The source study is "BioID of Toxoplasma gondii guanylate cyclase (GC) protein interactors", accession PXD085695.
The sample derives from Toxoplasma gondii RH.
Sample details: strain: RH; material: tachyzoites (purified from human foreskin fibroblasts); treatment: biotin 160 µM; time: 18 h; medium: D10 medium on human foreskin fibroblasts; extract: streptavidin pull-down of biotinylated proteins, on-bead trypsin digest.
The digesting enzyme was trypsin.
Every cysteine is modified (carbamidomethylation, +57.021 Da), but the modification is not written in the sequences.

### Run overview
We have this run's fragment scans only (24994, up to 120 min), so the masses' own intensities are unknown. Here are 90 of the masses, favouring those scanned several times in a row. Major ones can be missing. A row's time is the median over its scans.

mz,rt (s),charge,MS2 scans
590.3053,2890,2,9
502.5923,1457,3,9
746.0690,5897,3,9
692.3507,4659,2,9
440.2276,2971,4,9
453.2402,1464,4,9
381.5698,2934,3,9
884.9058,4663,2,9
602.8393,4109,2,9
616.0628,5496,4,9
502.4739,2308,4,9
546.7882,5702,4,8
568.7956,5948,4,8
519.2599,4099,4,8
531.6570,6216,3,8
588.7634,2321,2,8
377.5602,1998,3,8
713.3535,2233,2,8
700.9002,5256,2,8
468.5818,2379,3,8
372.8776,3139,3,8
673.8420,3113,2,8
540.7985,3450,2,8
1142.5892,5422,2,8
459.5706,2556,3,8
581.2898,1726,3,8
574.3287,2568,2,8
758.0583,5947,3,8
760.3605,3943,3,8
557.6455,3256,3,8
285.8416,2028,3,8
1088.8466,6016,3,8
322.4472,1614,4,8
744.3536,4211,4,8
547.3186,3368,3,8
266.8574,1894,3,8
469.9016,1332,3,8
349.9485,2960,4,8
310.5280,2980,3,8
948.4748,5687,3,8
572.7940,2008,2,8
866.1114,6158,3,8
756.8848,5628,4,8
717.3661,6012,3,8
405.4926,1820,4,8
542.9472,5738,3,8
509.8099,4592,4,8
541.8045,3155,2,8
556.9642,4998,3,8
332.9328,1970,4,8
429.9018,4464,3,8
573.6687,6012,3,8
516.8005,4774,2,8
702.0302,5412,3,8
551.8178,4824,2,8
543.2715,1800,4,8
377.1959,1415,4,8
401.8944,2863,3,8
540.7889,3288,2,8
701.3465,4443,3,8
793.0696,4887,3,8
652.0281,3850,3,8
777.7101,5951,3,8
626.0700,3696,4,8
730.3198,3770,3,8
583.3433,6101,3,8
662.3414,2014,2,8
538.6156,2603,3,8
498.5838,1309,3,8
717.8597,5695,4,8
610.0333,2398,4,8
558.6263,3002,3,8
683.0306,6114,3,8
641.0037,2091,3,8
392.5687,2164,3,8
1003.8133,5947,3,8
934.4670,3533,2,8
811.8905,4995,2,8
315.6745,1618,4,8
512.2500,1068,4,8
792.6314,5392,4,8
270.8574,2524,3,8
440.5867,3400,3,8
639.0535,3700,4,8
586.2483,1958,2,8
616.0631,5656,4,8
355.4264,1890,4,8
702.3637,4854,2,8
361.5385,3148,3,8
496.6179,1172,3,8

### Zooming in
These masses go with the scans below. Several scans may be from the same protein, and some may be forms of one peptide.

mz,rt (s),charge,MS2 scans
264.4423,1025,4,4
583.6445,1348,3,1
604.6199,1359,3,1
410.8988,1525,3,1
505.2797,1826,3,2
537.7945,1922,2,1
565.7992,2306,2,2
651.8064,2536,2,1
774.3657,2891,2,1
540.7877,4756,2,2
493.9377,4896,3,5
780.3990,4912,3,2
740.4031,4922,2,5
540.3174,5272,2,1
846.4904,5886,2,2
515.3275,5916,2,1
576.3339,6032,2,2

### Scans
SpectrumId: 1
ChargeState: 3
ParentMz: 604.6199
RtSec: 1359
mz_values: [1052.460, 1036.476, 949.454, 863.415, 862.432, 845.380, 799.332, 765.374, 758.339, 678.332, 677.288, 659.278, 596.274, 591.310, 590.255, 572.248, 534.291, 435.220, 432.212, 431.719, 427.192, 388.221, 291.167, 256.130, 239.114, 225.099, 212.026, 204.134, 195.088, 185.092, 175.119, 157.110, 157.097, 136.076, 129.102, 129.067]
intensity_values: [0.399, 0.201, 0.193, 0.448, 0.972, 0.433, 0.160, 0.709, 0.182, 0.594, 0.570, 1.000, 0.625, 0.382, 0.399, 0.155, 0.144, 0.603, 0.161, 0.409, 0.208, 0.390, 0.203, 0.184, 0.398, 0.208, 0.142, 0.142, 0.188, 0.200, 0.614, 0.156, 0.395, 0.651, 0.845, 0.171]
Proposed sequence: HTSTYSVSSPSSGVGSSGK
Estimated probability: 99%
Source protein: Mitochondrial carrier domain-containing protein (BN1205_102650, B6KFP5)
Peak labels:
m/z 659.278: b6-H2O
m/z 862.432: y10
m/z 129.102: y1-H2O
m/z 765.374: y9
m/z 136.076: Y immonium
m/z 435.220: y5
m/z 678.332: y8
m/z 677.288: b6
m/z 845.380: b8-H2O
m/z 431.719: y10²⁺
m/z 590.255: b5
m/z 239.114: b2
m/z 157.097: GV internal
m/z 591.310: y7
m/z 427.192: b4
m/z 291.167: y3
m/z 1036.476: y12
m/z 185.092: SP internal
m/z 949.454: y11
m/z 758.339: b7-H2O
m/z 572.248: b5-H2O
m/z 534.291: y6
m/z 204.134: y2

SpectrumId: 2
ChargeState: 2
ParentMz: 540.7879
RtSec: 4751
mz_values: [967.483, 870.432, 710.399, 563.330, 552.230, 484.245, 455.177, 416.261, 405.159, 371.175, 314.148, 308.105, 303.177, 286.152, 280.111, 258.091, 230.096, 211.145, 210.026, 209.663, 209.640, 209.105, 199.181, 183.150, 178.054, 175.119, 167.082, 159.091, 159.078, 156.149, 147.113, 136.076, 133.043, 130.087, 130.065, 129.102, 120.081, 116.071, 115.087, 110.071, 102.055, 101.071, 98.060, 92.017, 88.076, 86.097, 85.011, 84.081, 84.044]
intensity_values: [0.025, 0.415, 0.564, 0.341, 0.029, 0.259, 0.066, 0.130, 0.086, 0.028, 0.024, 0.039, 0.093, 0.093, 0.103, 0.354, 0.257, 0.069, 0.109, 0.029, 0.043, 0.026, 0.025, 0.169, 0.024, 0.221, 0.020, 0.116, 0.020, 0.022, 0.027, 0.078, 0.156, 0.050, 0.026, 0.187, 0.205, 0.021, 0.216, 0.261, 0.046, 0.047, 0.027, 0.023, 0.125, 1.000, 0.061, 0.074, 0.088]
Proposed sequence: LPCFFLQR
Estimated probability: 99%
Source protein: XPG N-terminal domain-containing protein (TGRH88_043010, A0A7J6JYW0)
Peak labels:
m/z 86.097: L/I immonium
m/z 710.399: y5
m/z 870.432: y6
m/z 258.091: PC internal
m/z 563.330: y4
m/z 484.245: y7²⁺
m/z 230.096: PC-CO internal
m/z 175.119: y1
m/z 120.081: F immonium
m/z 183.150: a2
m/z 133.043: C(cam) immonium
m/z 416.261: y3
m/z 280.111: CF-CO internal
m/z 303.177: y2
m/z 286.152: y2-NH3
m/z 84.044: Q-NH3 immonium
m/z 405.159: PCF internal
m/z 211.145: b2
m/z 455.177: CFF internal
m/z 101.071: Q immonium
m/z 308.105: CF internal
m/z 552.230: PCFF internal
m/z 371.175: b3
m/z 967.483: y7

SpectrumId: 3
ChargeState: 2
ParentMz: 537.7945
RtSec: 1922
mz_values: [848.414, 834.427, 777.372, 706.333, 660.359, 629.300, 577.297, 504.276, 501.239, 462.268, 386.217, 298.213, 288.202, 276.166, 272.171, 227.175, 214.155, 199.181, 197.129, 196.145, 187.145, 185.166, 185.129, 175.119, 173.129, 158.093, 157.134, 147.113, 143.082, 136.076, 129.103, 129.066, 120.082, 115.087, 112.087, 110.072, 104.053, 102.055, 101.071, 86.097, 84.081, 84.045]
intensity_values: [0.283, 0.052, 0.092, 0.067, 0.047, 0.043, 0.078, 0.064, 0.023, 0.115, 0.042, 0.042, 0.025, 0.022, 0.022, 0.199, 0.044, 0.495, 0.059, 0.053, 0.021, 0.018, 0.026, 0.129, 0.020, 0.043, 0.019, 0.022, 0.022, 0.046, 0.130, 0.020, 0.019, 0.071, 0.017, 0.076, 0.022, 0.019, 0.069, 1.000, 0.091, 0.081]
Proposed sequence: ILAAEDSVTR
Estimated probability: 99%
Source protein: Cytochrome p450 superfamily protein (BN1205_100900, A0A125YN28)
Peak labels:
m/z 86.097: L/I immonium
m/z 199.181: a2
m/z 848.414: y8
m/z 227.175: b2
m/z 175.119: y1
m/z 462.268: y4
m/z 777.372: y7
m/z 84.045: E-H2O immonium
m/z 577.297: y5
m/z 115.087: AA-CO internal
m/z 706.333: y6
m/z 158.093: y1-NH3
m/z 298.213: b3
m/z 185.129: LA internal
m/z 143.082: AA internal
m/z 276.166: y2
m/z 157.134: LA-CO internal
m/z 102.055: E immonium
m/z 112.087: R-NH3 immonium

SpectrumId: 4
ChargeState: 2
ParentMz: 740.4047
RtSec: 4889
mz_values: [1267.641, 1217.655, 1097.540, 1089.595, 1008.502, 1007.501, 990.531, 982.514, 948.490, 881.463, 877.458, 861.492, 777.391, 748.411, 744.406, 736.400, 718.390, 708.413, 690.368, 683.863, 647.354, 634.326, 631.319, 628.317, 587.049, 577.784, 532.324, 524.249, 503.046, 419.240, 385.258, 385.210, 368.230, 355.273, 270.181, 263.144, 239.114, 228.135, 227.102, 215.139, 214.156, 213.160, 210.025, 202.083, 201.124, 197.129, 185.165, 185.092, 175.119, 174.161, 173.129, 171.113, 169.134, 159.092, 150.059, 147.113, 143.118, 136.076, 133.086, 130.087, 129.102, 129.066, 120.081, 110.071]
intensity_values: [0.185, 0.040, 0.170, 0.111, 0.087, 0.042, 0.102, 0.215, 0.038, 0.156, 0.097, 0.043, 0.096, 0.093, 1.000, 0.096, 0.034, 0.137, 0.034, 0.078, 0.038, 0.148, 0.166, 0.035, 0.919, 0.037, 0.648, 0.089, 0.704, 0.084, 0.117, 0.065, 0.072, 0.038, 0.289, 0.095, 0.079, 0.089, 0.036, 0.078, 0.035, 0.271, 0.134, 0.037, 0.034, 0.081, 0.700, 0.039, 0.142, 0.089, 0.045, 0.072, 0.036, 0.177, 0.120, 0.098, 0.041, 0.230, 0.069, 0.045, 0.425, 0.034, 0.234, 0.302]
Proposed sequence: LVGLDTHPDFPRL
Estimated probability: 99%
Source protein: XPG N-terminal domain-containing protein (TGRH88_043010, A0A7J6JYW0)
Peak labels:
m/z 744.406: y6
m/z 185.165: a2
m/z 532.324: y4
m/z 110.071: H immonium
m/z 270.181: b3
m/z 213.160: b2
m/z 120.081: F immonium
m/z 982.514: y8
m/z 1267.641: y11
m/z 1097.540: y9
m/z 881.463: y7
m/z 634.326: y11²⁺
m/z 385.258: y3
m/z 736.400: b7
m/z 239.114: TH internal
m/z 683.863: y12²⁺
m/z 368.230: y3-NH3
m/z 171.113: GL internal
m/z 385.210: VGLD internal
m/z 143.118: GL-CO internal
m/z 948.490: b9
m/z 647.354: y5
m/z 718.390: b7-H2O

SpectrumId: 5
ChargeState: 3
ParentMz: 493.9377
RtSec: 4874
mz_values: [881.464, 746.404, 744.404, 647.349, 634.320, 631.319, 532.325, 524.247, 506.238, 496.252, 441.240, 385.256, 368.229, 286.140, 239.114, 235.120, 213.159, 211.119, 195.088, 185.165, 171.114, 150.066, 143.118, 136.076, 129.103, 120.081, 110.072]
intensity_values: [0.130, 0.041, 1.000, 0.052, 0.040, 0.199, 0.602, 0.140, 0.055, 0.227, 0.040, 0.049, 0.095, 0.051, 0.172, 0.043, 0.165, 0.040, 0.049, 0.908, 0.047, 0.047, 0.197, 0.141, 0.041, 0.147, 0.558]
Same neutral mass as scan 4, in a different charge state and at about the same time. Shared peaks include that scan's b2, y3, y4, y5, y6, y7 and y11²⁺.
Proposed sequence: LVGLDTHPDFPRL
Estimated probability: 99%
Source protein: XPG N-terminal domain-containing protein (TGRH88_043010, A0A7J6JYW0)
Peak labels:
m/z 744.404: y6
m/z 185.165: a2
m/z 532.325: y4
m/z 110.072: H immonium
m/z 143.118: GL-CO internal
m/z 239.114: TH internal
m/z 213.159: b2
m/z 120.081: F immonium
m/z 881.464: y7
m/z 368.229: y3-NH3
m/z 647.349: y5
m/z 286.140: GLD internal
m/z 385.256: y3
m/z 171.114: GL internal
m/z 235.120: HP internal
m/z 634.320: y11²⁺
m/z 211.119: TH-CO internal
m/z 441.240: y7²⁺

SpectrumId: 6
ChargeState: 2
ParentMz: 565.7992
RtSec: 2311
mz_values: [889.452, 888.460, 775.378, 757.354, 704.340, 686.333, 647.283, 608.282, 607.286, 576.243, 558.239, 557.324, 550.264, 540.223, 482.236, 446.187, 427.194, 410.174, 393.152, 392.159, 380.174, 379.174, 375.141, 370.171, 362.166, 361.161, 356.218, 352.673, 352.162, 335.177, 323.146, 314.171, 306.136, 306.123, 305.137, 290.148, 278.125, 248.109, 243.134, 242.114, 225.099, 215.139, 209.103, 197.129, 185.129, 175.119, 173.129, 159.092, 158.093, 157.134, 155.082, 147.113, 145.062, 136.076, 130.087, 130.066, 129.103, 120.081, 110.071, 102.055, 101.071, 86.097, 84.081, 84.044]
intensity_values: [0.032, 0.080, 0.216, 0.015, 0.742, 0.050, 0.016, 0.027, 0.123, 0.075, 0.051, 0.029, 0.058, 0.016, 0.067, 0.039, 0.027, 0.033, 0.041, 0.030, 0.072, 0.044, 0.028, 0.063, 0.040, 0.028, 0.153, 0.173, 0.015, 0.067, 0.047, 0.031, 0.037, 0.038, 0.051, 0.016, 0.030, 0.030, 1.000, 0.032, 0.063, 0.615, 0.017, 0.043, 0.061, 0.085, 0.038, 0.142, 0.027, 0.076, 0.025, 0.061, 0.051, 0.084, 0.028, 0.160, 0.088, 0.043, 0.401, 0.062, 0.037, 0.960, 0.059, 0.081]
Proposed sequence: LEIAPGSQGMK
Estimated probability: 99%
Source protein: P-type Ca(2+) transporter (BN1205_025160, B6KJD0)
Peak labels:
m/z 243.134: b2
m/z 86.097: L/I immonium
m/z 704.340: y7
m/z 215.139: a2
m/z 775.378: y8
m/z 352.673: y7²⁺
m/z 356.218: b3
m/z 607.286: y6
m/z 129.103: y1-H2O
m/z 84.044: E-H2O immonium
m/z 888.460: y9
m/z 157.134: IA-CO internal
m/z 335.177: y3
m/z 370.171: PGSQ internal
m/z 102.055: E immonium
m/z 147.113: y1
m/z 185.129: IA internal
m/z 84.081: K-NH3 immonium
m/z 550.264: y5
m/z 558.239: PGSQGM internal
m/z 145.062: GS internal
m/z 686.333: y7-H2O
m/z 101.071: Q immonium
m/z 242.114: PGS internal
m/z 314.171: EIA internal
m/z 130.087: y1-NH3
m/z 427.194: PGSQG internal
m/z 155.082: PG internal

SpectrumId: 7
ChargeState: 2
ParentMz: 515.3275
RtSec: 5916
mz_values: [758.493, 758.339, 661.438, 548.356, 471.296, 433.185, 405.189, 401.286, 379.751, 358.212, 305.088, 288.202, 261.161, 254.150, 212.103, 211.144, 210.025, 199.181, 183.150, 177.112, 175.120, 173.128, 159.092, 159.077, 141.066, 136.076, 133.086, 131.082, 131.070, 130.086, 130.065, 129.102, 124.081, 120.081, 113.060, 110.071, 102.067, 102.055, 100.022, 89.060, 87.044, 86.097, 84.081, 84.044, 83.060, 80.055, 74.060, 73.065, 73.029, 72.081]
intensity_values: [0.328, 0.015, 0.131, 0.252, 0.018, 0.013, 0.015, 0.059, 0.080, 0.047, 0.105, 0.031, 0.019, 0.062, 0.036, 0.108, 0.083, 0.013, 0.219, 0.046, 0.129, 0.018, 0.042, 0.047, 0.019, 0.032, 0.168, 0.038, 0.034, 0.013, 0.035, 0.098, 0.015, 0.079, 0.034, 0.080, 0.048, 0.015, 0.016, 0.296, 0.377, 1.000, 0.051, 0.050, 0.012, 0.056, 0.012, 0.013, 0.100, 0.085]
Proposed sequence: ASLPLFLLR
Estimated probability: 99%
Source protein: Noc2p family protein (BN1205_074070, B9QB60)
Peak labels:
m/z 86.097: L/I immonium
m/z 758.493: y6
m/z 548.356: y4
m/z 183.150: LP-CO internal
m/z 661.438: y5
m/z 175.120: y1
m/z 211.144: LP internal
m/z 379.751: y6²⁺
m/z 120.081: F immonium
m/z 254.150: b3-H2O
m/z 401.286: y3
m/z 159.077: b2
m/z 358.212: PLF internal
m/z 131.082: a2
m/z 288.202: y2
m/z 261.161: LF internal
m/z 141.066: b2-H2O
m/z 471.296: y8-NH3²⁺

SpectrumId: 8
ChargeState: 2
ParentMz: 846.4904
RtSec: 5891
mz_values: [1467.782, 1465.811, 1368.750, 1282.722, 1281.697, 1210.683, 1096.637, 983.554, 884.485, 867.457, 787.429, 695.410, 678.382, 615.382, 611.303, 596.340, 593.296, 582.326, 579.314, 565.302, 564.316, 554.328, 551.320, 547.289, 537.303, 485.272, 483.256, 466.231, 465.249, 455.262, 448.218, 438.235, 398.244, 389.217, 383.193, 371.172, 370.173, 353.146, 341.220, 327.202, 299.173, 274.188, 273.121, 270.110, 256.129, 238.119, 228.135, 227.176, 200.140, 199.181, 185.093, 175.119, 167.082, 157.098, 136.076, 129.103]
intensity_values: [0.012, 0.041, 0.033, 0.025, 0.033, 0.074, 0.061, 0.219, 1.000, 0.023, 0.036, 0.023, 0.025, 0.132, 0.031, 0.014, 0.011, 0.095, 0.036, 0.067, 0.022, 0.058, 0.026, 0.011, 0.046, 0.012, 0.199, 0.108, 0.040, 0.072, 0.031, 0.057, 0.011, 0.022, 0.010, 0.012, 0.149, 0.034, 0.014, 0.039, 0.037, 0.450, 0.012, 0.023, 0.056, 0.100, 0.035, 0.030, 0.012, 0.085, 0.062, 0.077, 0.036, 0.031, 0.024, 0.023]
Proposed sequence: LLPSANLVPGDIIDVR
Estimated probability: 99%
Source protein: P-type Ca(2+) transporter (BN1205_025160, B6KJD0)
Peak labels:
m/z 884.485: y8
m/z 274.188: y2
m/z 983.554: y9
m/z 483.256: PSANL internal
m/z 370.173: PSAN internal
m/z 615.382: y5
m/z 238.119: PSA-H2O internal
m/z 582.326: PSANLV internal
m/z 199.181: a2
m/z 175.119: y1
m/z 1210.683: y11
m/z 185.093: PS internal
m/z 1096.637: y10
m/z 256.129: PSA internal
m/z 1465.811: y14
m/z 327.202: NLV internal
m/z 299.173: ANL internal
m/z 579.314: b6-NH3
m/z 787.429: y7
m/z 167.082: PS-H2O internal
m/z 228.135: NL internal
m/z 1368.750: y13
m/z 157.098: PS-CO internal
m/z 611.303: PGDIID internal
m/z 227.176: b2
m/z 867.457: y8-NH3
m/z 270.110: PGD internal
m/z 389.217: y3
m/z 596.340: b6
m/z 200.140: NL-CO internal
m/z 273.121: SAN internal
m/z 485.272: y4-NH3
m/z 383.193: PGDI internal

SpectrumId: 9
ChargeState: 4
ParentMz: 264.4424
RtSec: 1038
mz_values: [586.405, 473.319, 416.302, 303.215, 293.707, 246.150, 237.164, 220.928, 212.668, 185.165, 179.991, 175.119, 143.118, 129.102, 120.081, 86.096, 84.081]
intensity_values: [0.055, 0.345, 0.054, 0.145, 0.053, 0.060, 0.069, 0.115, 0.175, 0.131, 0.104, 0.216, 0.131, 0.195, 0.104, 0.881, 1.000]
Proposed sequence: unassigned

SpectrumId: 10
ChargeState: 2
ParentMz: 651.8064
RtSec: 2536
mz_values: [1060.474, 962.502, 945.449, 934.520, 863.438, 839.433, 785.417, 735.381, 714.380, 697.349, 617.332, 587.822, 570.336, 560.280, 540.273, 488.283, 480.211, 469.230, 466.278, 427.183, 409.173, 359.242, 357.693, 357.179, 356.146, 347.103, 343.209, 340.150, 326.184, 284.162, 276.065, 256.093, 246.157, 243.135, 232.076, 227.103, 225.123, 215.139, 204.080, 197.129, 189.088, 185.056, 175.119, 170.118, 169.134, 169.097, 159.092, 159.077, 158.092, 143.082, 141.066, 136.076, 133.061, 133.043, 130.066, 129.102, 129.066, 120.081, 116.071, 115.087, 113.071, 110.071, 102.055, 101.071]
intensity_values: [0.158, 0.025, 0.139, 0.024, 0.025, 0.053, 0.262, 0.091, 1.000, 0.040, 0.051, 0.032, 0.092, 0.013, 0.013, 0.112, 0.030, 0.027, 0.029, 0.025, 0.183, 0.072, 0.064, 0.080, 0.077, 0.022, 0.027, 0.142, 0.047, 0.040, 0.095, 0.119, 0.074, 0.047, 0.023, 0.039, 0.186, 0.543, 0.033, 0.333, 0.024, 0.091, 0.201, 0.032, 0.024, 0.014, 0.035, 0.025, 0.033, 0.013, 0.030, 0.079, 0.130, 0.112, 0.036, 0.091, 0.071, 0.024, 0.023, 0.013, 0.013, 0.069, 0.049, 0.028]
Proposed sequence: EIDCAPEEIAR
Estimated probability: 99%
Source protein: Elongation factor Tu, apicoplast (tufA, Q9TMM9)
Peak labels:
m/z 714.380: y6
m/z 215.139: a2
m/z 785.417: y7
m/z 175.119: y1
m/z 225.123: b2-H2O
m/z 1060.474: y9
m/z 340.150: b3-H2O
m/z 945.449: y8
m/z 133.043: C(cam) immonium
m/z 488.283: y4
m/z 276.065: DC internal
m/z 356.146: PEE internal
m/z 246.157: y2
m/z 359.242: y3
m/z 357.693: y6²⁺
m/z 617.332: y5
m/z 102.055: a1
m/z 243.135: b2
m/z 697.349: y6-NH3
m/z 227.103: PE internal
m/z 204.080: CA-CO internal
m/z 158.092: y1-NH3
m/z 469.230: PEEI internal
m/z 427.183: APEE internal
m/z 232.076: CA internal
m/z 347.103: DCA internal
m/z 169.097: AP internal

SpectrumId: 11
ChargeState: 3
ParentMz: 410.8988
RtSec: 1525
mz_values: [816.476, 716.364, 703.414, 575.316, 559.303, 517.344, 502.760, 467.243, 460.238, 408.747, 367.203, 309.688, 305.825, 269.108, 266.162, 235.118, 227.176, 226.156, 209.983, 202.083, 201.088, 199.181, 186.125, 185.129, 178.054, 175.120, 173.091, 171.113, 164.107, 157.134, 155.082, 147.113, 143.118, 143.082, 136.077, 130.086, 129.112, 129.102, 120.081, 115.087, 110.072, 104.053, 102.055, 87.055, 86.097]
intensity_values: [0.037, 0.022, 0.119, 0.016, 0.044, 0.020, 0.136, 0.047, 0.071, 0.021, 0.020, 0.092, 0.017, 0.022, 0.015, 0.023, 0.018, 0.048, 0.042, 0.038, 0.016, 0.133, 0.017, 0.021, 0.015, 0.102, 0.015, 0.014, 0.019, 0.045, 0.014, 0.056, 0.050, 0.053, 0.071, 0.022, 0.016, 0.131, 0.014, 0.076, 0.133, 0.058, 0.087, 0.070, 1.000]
Proposed sequence: ILAAEDSVTRR
Estimated probability: 99%
Source protein: Cytochrome p450 superfamily protein (BN1205_100900, A0A125YN28)
Peak labels:
m/z 86.097: L/I immonium
m/z 502.760: y9²⁺
m/z 199.181: a2
m/z 175.120: y1
m/z 309.688: y5²⁺
m/z 102.055: E immonium
m/z 115.087: AA-CO internal
m/z 143.082: AA internal
m/z 467.243: y8²⁺
m/z 157.134: LA-CO internal
m/z 559.303: y10²⁺
m/z 185.129: LA internal
m/z 367.203: y6²⁺
m/z 227.176: b2
m/z 201.088: AE internal
m/z 173.091: AE-CO internal

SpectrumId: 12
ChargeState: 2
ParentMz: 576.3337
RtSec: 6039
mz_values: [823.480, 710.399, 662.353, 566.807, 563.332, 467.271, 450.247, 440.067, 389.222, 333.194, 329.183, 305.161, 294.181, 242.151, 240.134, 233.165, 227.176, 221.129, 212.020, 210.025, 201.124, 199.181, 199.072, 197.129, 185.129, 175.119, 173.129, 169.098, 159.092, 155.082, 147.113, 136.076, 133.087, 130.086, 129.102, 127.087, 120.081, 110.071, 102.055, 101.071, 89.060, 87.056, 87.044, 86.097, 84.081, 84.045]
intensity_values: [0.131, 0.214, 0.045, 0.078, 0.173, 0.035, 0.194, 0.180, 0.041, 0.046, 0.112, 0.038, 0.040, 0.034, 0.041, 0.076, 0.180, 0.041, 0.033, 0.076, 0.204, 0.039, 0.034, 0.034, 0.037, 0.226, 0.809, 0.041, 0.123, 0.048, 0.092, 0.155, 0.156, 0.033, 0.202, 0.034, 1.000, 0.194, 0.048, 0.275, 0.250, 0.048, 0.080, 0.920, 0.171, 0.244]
Proposed sequence: SLQLFLGAFR
Estimated probability: 99%
Source protein: Noc2p family protein (BN1205_074070, B9QB60)
Peak labels:
m/z 120.081: F immonium
m/z 86.097: L/I immonium
m/z 173.129: a2
m/z 101.071: Q immonium
m/z 84.045: Q-NH3 immonium
m/z 175.119: y1
m/z 710.399: y6
m/z 201.124: b2
m/z 450.247: y4
m/z 563.332: y5
m/z 823.480: y7
m/z 329.183: b3
m/z 389.222: QLF internal
m/z 305.161: y2-NH3
m/z 242.151: LQ internal

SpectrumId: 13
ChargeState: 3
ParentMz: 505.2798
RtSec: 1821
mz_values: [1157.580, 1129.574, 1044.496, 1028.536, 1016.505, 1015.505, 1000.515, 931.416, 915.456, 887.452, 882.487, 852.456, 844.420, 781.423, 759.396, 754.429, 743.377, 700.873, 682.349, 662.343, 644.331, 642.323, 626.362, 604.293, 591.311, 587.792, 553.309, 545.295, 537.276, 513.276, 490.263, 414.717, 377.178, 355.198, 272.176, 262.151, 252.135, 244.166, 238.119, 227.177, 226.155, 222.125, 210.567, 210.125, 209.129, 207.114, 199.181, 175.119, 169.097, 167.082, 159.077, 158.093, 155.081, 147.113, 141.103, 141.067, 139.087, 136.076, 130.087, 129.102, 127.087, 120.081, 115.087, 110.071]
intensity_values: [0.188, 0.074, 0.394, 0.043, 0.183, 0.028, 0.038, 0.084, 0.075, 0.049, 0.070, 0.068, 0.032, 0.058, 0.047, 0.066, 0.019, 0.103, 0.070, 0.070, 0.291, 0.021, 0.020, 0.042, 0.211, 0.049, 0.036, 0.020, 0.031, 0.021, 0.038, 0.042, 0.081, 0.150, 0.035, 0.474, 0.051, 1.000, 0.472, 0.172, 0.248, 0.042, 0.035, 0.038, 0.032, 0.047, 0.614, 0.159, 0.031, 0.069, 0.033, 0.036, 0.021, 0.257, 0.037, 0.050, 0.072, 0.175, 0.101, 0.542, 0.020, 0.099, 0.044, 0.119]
Proposed sequence: ILIQRDETTAEPK
Estimated probability: 99%
Source protein: Uracil phosphoribosyltransferase (uprt, Q26998)
Peak labels:
m/z 244.166: y2
m/z 199.181: a2
m/z 129.102: y1-H2O
m/z 644.331: y11²⁺
m/z 147.113: y1
m/z 226.155: y2-H2O
m/z 227.177: b2
m/z 355.198: y3-H2O
m/z 700.873: y12²⁺
m/z 130.087: y1-NH3
m/z 587.792: y10²⁺
m/z 513.276: IQRD internal
m/z 545.295: y5

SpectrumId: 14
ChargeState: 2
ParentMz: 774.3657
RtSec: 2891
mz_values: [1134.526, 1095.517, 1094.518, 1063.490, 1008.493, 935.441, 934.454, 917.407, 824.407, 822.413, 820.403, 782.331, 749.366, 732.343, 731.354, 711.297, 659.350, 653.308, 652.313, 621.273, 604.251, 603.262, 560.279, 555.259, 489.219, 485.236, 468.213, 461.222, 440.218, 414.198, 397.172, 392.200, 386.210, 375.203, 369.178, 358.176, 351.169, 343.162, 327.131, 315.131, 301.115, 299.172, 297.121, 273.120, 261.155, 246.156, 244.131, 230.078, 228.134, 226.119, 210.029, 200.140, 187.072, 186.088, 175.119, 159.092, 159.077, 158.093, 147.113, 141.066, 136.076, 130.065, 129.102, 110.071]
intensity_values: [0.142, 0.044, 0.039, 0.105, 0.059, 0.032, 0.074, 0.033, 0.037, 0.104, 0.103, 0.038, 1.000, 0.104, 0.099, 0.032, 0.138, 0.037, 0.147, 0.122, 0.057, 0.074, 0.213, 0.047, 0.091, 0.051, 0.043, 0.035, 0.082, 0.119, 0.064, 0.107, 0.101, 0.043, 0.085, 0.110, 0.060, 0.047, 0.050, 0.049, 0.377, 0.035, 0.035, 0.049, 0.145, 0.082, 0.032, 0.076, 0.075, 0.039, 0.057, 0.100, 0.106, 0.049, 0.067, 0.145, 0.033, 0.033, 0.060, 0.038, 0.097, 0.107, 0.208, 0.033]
Proposed sequence: ADNLAENAPPYMNK
Estimated probability: 99%
Source protein: XPG N-terminal domain-containing protein (TGRH88_043010, A0A7J6JYW0)
Peak labels:
m/z 749.366: y6
m/z 301.115: b3
m/z 129.102: y1-H2O
m/z 652.313: y5
m/z 261.155: y2
m/z 1134.526: y10
m/z 414.198: b4
m/z 358.176: PPY internal
m/z 392.200: y3
m/z 187.072: b2
m/z 1063.490: y9
m/z 732.343: y6-NH3
m/z 820.403: y7
m/z 200.140: NL-CO internal
m/z 136.076: Y immonium
m/z 489.219: PPYM internal
m/z 230.078: DN internal
m/z 228.134: NL internal
m/z 934.454: y8
m/z 603.262: PPYMN internal
m/z 397.172: b4-NH3
m/z 147.113: y1
m/z 485.236: b5
m/z 273.120: a3
m/z 186.088: NA internal
m/z 315.131: AEN internal
m/z 343.162: DNL internal
m/z 555.259: y4
m/z 468.213: b5-NH3
m/z 782.331: b8-NH3
m/z 299.172: NLA internal
m/z 297.121: AEN-H2O internal
m/z 158.093: NA-CO internal
m/z 159.077: a2
m/z 711.297: b7-NH3
m/z 244.131: y2-NH3

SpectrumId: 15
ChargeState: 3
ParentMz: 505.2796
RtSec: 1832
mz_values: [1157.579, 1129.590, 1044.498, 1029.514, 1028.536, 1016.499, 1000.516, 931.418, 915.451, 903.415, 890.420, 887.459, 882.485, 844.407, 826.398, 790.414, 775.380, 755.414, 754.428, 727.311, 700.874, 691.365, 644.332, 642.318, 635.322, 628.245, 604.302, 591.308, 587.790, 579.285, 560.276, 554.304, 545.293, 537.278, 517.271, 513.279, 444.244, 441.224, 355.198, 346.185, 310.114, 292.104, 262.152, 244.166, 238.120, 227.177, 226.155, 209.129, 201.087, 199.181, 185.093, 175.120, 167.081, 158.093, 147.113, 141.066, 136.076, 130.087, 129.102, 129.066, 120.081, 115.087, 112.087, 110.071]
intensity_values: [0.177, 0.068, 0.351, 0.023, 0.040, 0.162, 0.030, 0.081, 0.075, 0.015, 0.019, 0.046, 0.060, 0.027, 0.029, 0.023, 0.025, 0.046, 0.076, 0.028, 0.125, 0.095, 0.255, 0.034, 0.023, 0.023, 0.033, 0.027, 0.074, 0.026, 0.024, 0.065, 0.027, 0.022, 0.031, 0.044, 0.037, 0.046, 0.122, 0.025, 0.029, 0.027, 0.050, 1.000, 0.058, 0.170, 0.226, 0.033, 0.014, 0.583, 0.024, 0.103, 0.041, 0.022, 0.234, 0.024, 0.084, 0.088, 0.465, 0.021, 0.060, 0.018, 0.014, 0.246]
The same precursor as scan 13 and at about the same time. The peaks in common include that scan's b2, y1, y2, y5, y10²⁺, y11²⁺ and y12²⁺.
Proposed sequence: ILIQRDETTAEPK
Estimated probability: 99%
Source protein: Uracil phosphoribosyltransferase (uprt, Q26998)
Peak labels:
m/z 244.166: y2
m/z 199.181: a2
m/z 129.102: y1-H2O
m/z 644.332: y11²⁺
m/z 147.113: y1
m/z 226.155: y2-H2O
m/z 227.177: b2
m/z 700.874: y12²⁺
m/z 355.198: y3-H2O
m/z 130.087: y1-NH3
m/z 587.790: y10²⁺
m/z 513.279: IQRD internal
m/z 444.244: y4
m/z 545.293: y5
m/z 775.380: y7
m/z 635.322: y11-H2O²⁺
m/z 890.420: y8
m/z 201.087: AE internal
m/z 112.087: R-NH3 immonium

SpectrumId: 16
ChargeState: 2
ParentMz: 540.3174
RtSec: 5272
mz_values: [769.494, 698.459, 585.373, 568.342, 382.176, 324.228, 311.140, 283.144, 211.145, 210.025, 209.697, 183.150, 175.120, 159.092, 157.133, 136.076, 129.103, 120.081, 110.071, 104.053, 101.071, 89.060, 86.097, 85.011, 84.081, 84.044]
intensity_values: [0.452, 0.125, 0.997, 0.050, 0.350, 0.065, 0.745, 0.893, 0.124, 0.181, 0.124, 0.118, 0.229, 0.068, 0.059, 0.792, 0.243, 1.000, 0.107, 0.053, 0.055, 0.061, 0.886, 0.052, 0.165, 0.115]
Proposed sequence: FYALPILSR
Estimated probability: 99%
Source protein: Cytochrome p450 superfamily protein (BN1205_100900, A0A125YN28)
Peak labels:
m/z 120.081: F immonium
m/z 585.373: y5
m/z 283.144: a2
m/z 86.097: L/I immonium
m/z 136.076: Y immonium
m/z 311.140: b2
m/z 769.494: y7
m/z 382.176: b3
m/z 175.120: y1
m/z 698.459: y6
m/z 211.145: LP internal
m/z 183.150: LP-CO internal
m/z 324.228: LPI internal
m/z 568.342: y5-NH3

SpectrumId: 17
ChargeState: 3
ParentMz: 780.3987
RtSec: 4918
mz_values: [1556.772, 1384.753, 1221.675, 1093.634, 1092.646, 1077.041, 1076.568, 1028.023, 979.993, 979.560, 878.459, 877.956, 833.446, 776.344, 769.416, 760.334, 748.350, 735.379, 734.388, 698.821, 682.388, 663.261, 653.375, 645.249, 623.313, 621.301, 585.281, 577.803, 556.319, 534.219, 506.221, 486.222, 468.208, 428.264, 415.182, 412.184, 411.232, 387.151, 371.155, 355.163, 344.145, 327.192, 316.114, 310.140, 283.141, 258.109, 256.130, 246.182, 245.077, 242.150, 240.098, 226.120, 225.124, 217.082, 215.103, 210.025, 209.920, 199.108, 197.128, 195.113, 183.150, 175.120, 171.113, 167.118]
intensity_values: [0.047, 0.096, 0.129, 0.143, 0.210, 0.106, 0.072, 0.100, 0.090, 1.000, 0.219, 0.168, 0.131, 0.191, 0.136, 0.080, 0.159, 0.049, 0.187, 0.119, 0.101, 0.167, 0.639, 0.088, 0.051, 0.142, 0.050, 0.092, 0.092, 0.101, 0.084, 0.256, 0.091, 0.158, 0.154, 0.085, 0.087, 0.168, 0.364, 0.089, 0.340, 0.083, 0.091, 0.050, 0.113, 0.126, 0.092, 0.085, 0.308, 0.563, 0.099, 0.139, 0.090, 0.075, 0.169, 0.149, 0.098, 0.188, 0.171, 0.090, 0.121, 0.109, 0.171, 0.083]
Proposed sequence: AAVDEVPTGDYELPLSHADIVK
Estimated probability: 99%
Source protein: 3-methyl-2-oxobutanoate dehydrogenase (2-methylpropanoyl-transferring) (BN1205_099490, B9PIV3)
Peak labels:
m/z 979.560: y9
m/z 242.150: b3
m/z 371.155: PTGD internal
m/z 344.145: VDE internal
m/z 486.222: b5
m/z 878.459: y16²⁺+i
m/z 1092.646: y10
m/z 877.956: y16²⁺
m/z 663.261: PTGDYE internal
m/z 415.182: AVDE internal
m/z 621.301: PLSHAD internal
m/z 769.416: y7
m/z 1221.675: y11
m/z 534.219: PTGDY internal
m/z 682.388: y6
m/z 1384.753: y12
m/z 256.130: PTG internal
m/z 468.208: b5-H2O
m/z 246.182: y2
m/z 585.281: b6

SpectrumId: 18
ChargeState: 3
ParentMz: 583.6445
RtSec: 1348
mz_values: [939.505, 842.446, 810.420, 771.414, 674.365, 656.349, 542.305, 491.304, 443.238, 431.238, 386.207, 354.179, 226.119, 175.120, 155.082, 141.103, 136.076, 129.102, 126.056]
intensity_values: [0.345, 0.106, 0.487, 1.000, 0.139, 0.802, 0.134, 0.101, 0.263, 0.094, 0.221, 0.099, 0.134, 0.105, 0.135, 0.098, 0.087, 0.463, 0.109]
Proposed sequence: RASQVNPGPAPGSVNAAR
Estimated probability: 99%
Source protein: Transporter, major facilitator family domain containing protein (BN1205_056960, V4ZD88)
Peak labels:
m/z 771.414: y8
m/z 656.349: b6
m/z 810.420: b8
m/z 939.505: y10
m/z 443.238: b4
m/z 386.207: y8²⁺
m/z 674.365: y7
m/z 155.082: PG internal
m/z 542.305: b5
m/z 226.119: GPA internal
m/z 842.446: y9
m/z 175.120: y1
m/z 431.238: y4

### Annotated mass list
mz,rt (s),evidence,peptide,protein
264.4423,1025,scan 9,not assigned,-
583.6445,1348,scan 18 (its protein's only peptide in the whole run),RASQVNPGPAPGSVNAAR,"Transporter, major facilitator family domain containing protein (V4ZD88) (rests on one peptide)"
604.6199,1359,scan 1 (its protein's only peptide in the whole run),HTSTYSVSSPSSGVGSSGK,Mitochondrial carrier domain-containing protein (B6KFP5) (rests on one peptide)
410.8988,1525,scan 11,ILAAEDSVTRR,Cytochrome p450 superfamily protein (A0A125YN28)
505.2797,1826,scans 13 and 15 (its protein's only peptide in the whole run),ILIQRDETTAEPK,uprt (rests on one peptide)
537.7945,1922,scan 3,ILAAEDSVTR,Cytochrome p450 superfamily protein (A0A125YN28)
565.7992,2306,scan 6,LEIAPGSQGMK,P-type Ca(2+) transporter (B6KJD0)
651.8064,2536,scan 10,EIDCAPEEIAR,tufA
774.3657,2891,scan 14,ADNLAENAPPYMNK,XPG N-terminal domain-containing protein (A0A7J6JYW0)
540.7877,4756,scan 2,LPCFFLQR,XPG N-terminal domain-containing protein (A0A7J6JYW0)
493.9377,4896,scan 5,LVGLDTHPDFPRL,XPG N-terminal domain-containing protein (A0A7J6JYW0)
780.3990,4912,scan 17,AAVDEVPTGDYELPLSHADIVK,3-methyl-2-oxobutanoate dehydrogenase (2-methylpropanoyl-transferring) (B9PIV3)
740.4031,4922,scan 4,LVGLDTHPDFPRL,XPG N-terminal domain-containing protein (A0A7J6JYW0)
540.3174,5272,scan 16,FYALPILSR,Cytochrome p450 superfamily protein (A0A125YN28)
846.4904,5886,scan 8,LLPSANLVPGDIIDVR,P-type Ca(2+) transporter (B6KJD0)
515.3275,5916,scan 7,ASLPLFLLR,Noc2p family protein (B9QB60)
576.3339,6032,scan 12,SLQLFLGAFR,Noc2p family protein (B9QB60)

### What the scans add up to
- Scans 2, 4, 5 and 14: 3 peptides of XPG N-terminal domain-containing protein (TGRH88_043010, A0A7J6JYW0). These scans cover residues 468-481, 647-654 and 755-767 of its 767 residues.
- Scans 3, 11 and 16: 3 peptides of Cytochrome p450 superfamily protein (BN1205_100900, A0A125YN28). These scans cover residues 337-347 and 424-432 of its 553 residues.
- Scans 6 and 8: 2 peptides of P-type Ca(2+) transporter (BN1205_025160, B6KJD0). These scans cover residues 179-194 and 473-483 of its 1093 residues.
- Scans 7 and 12: 2 peptides of Noc2p family protein (BN1205_074070, B9QB60). These scans cover residues 279-288 and 910-918 of its 1036 residues.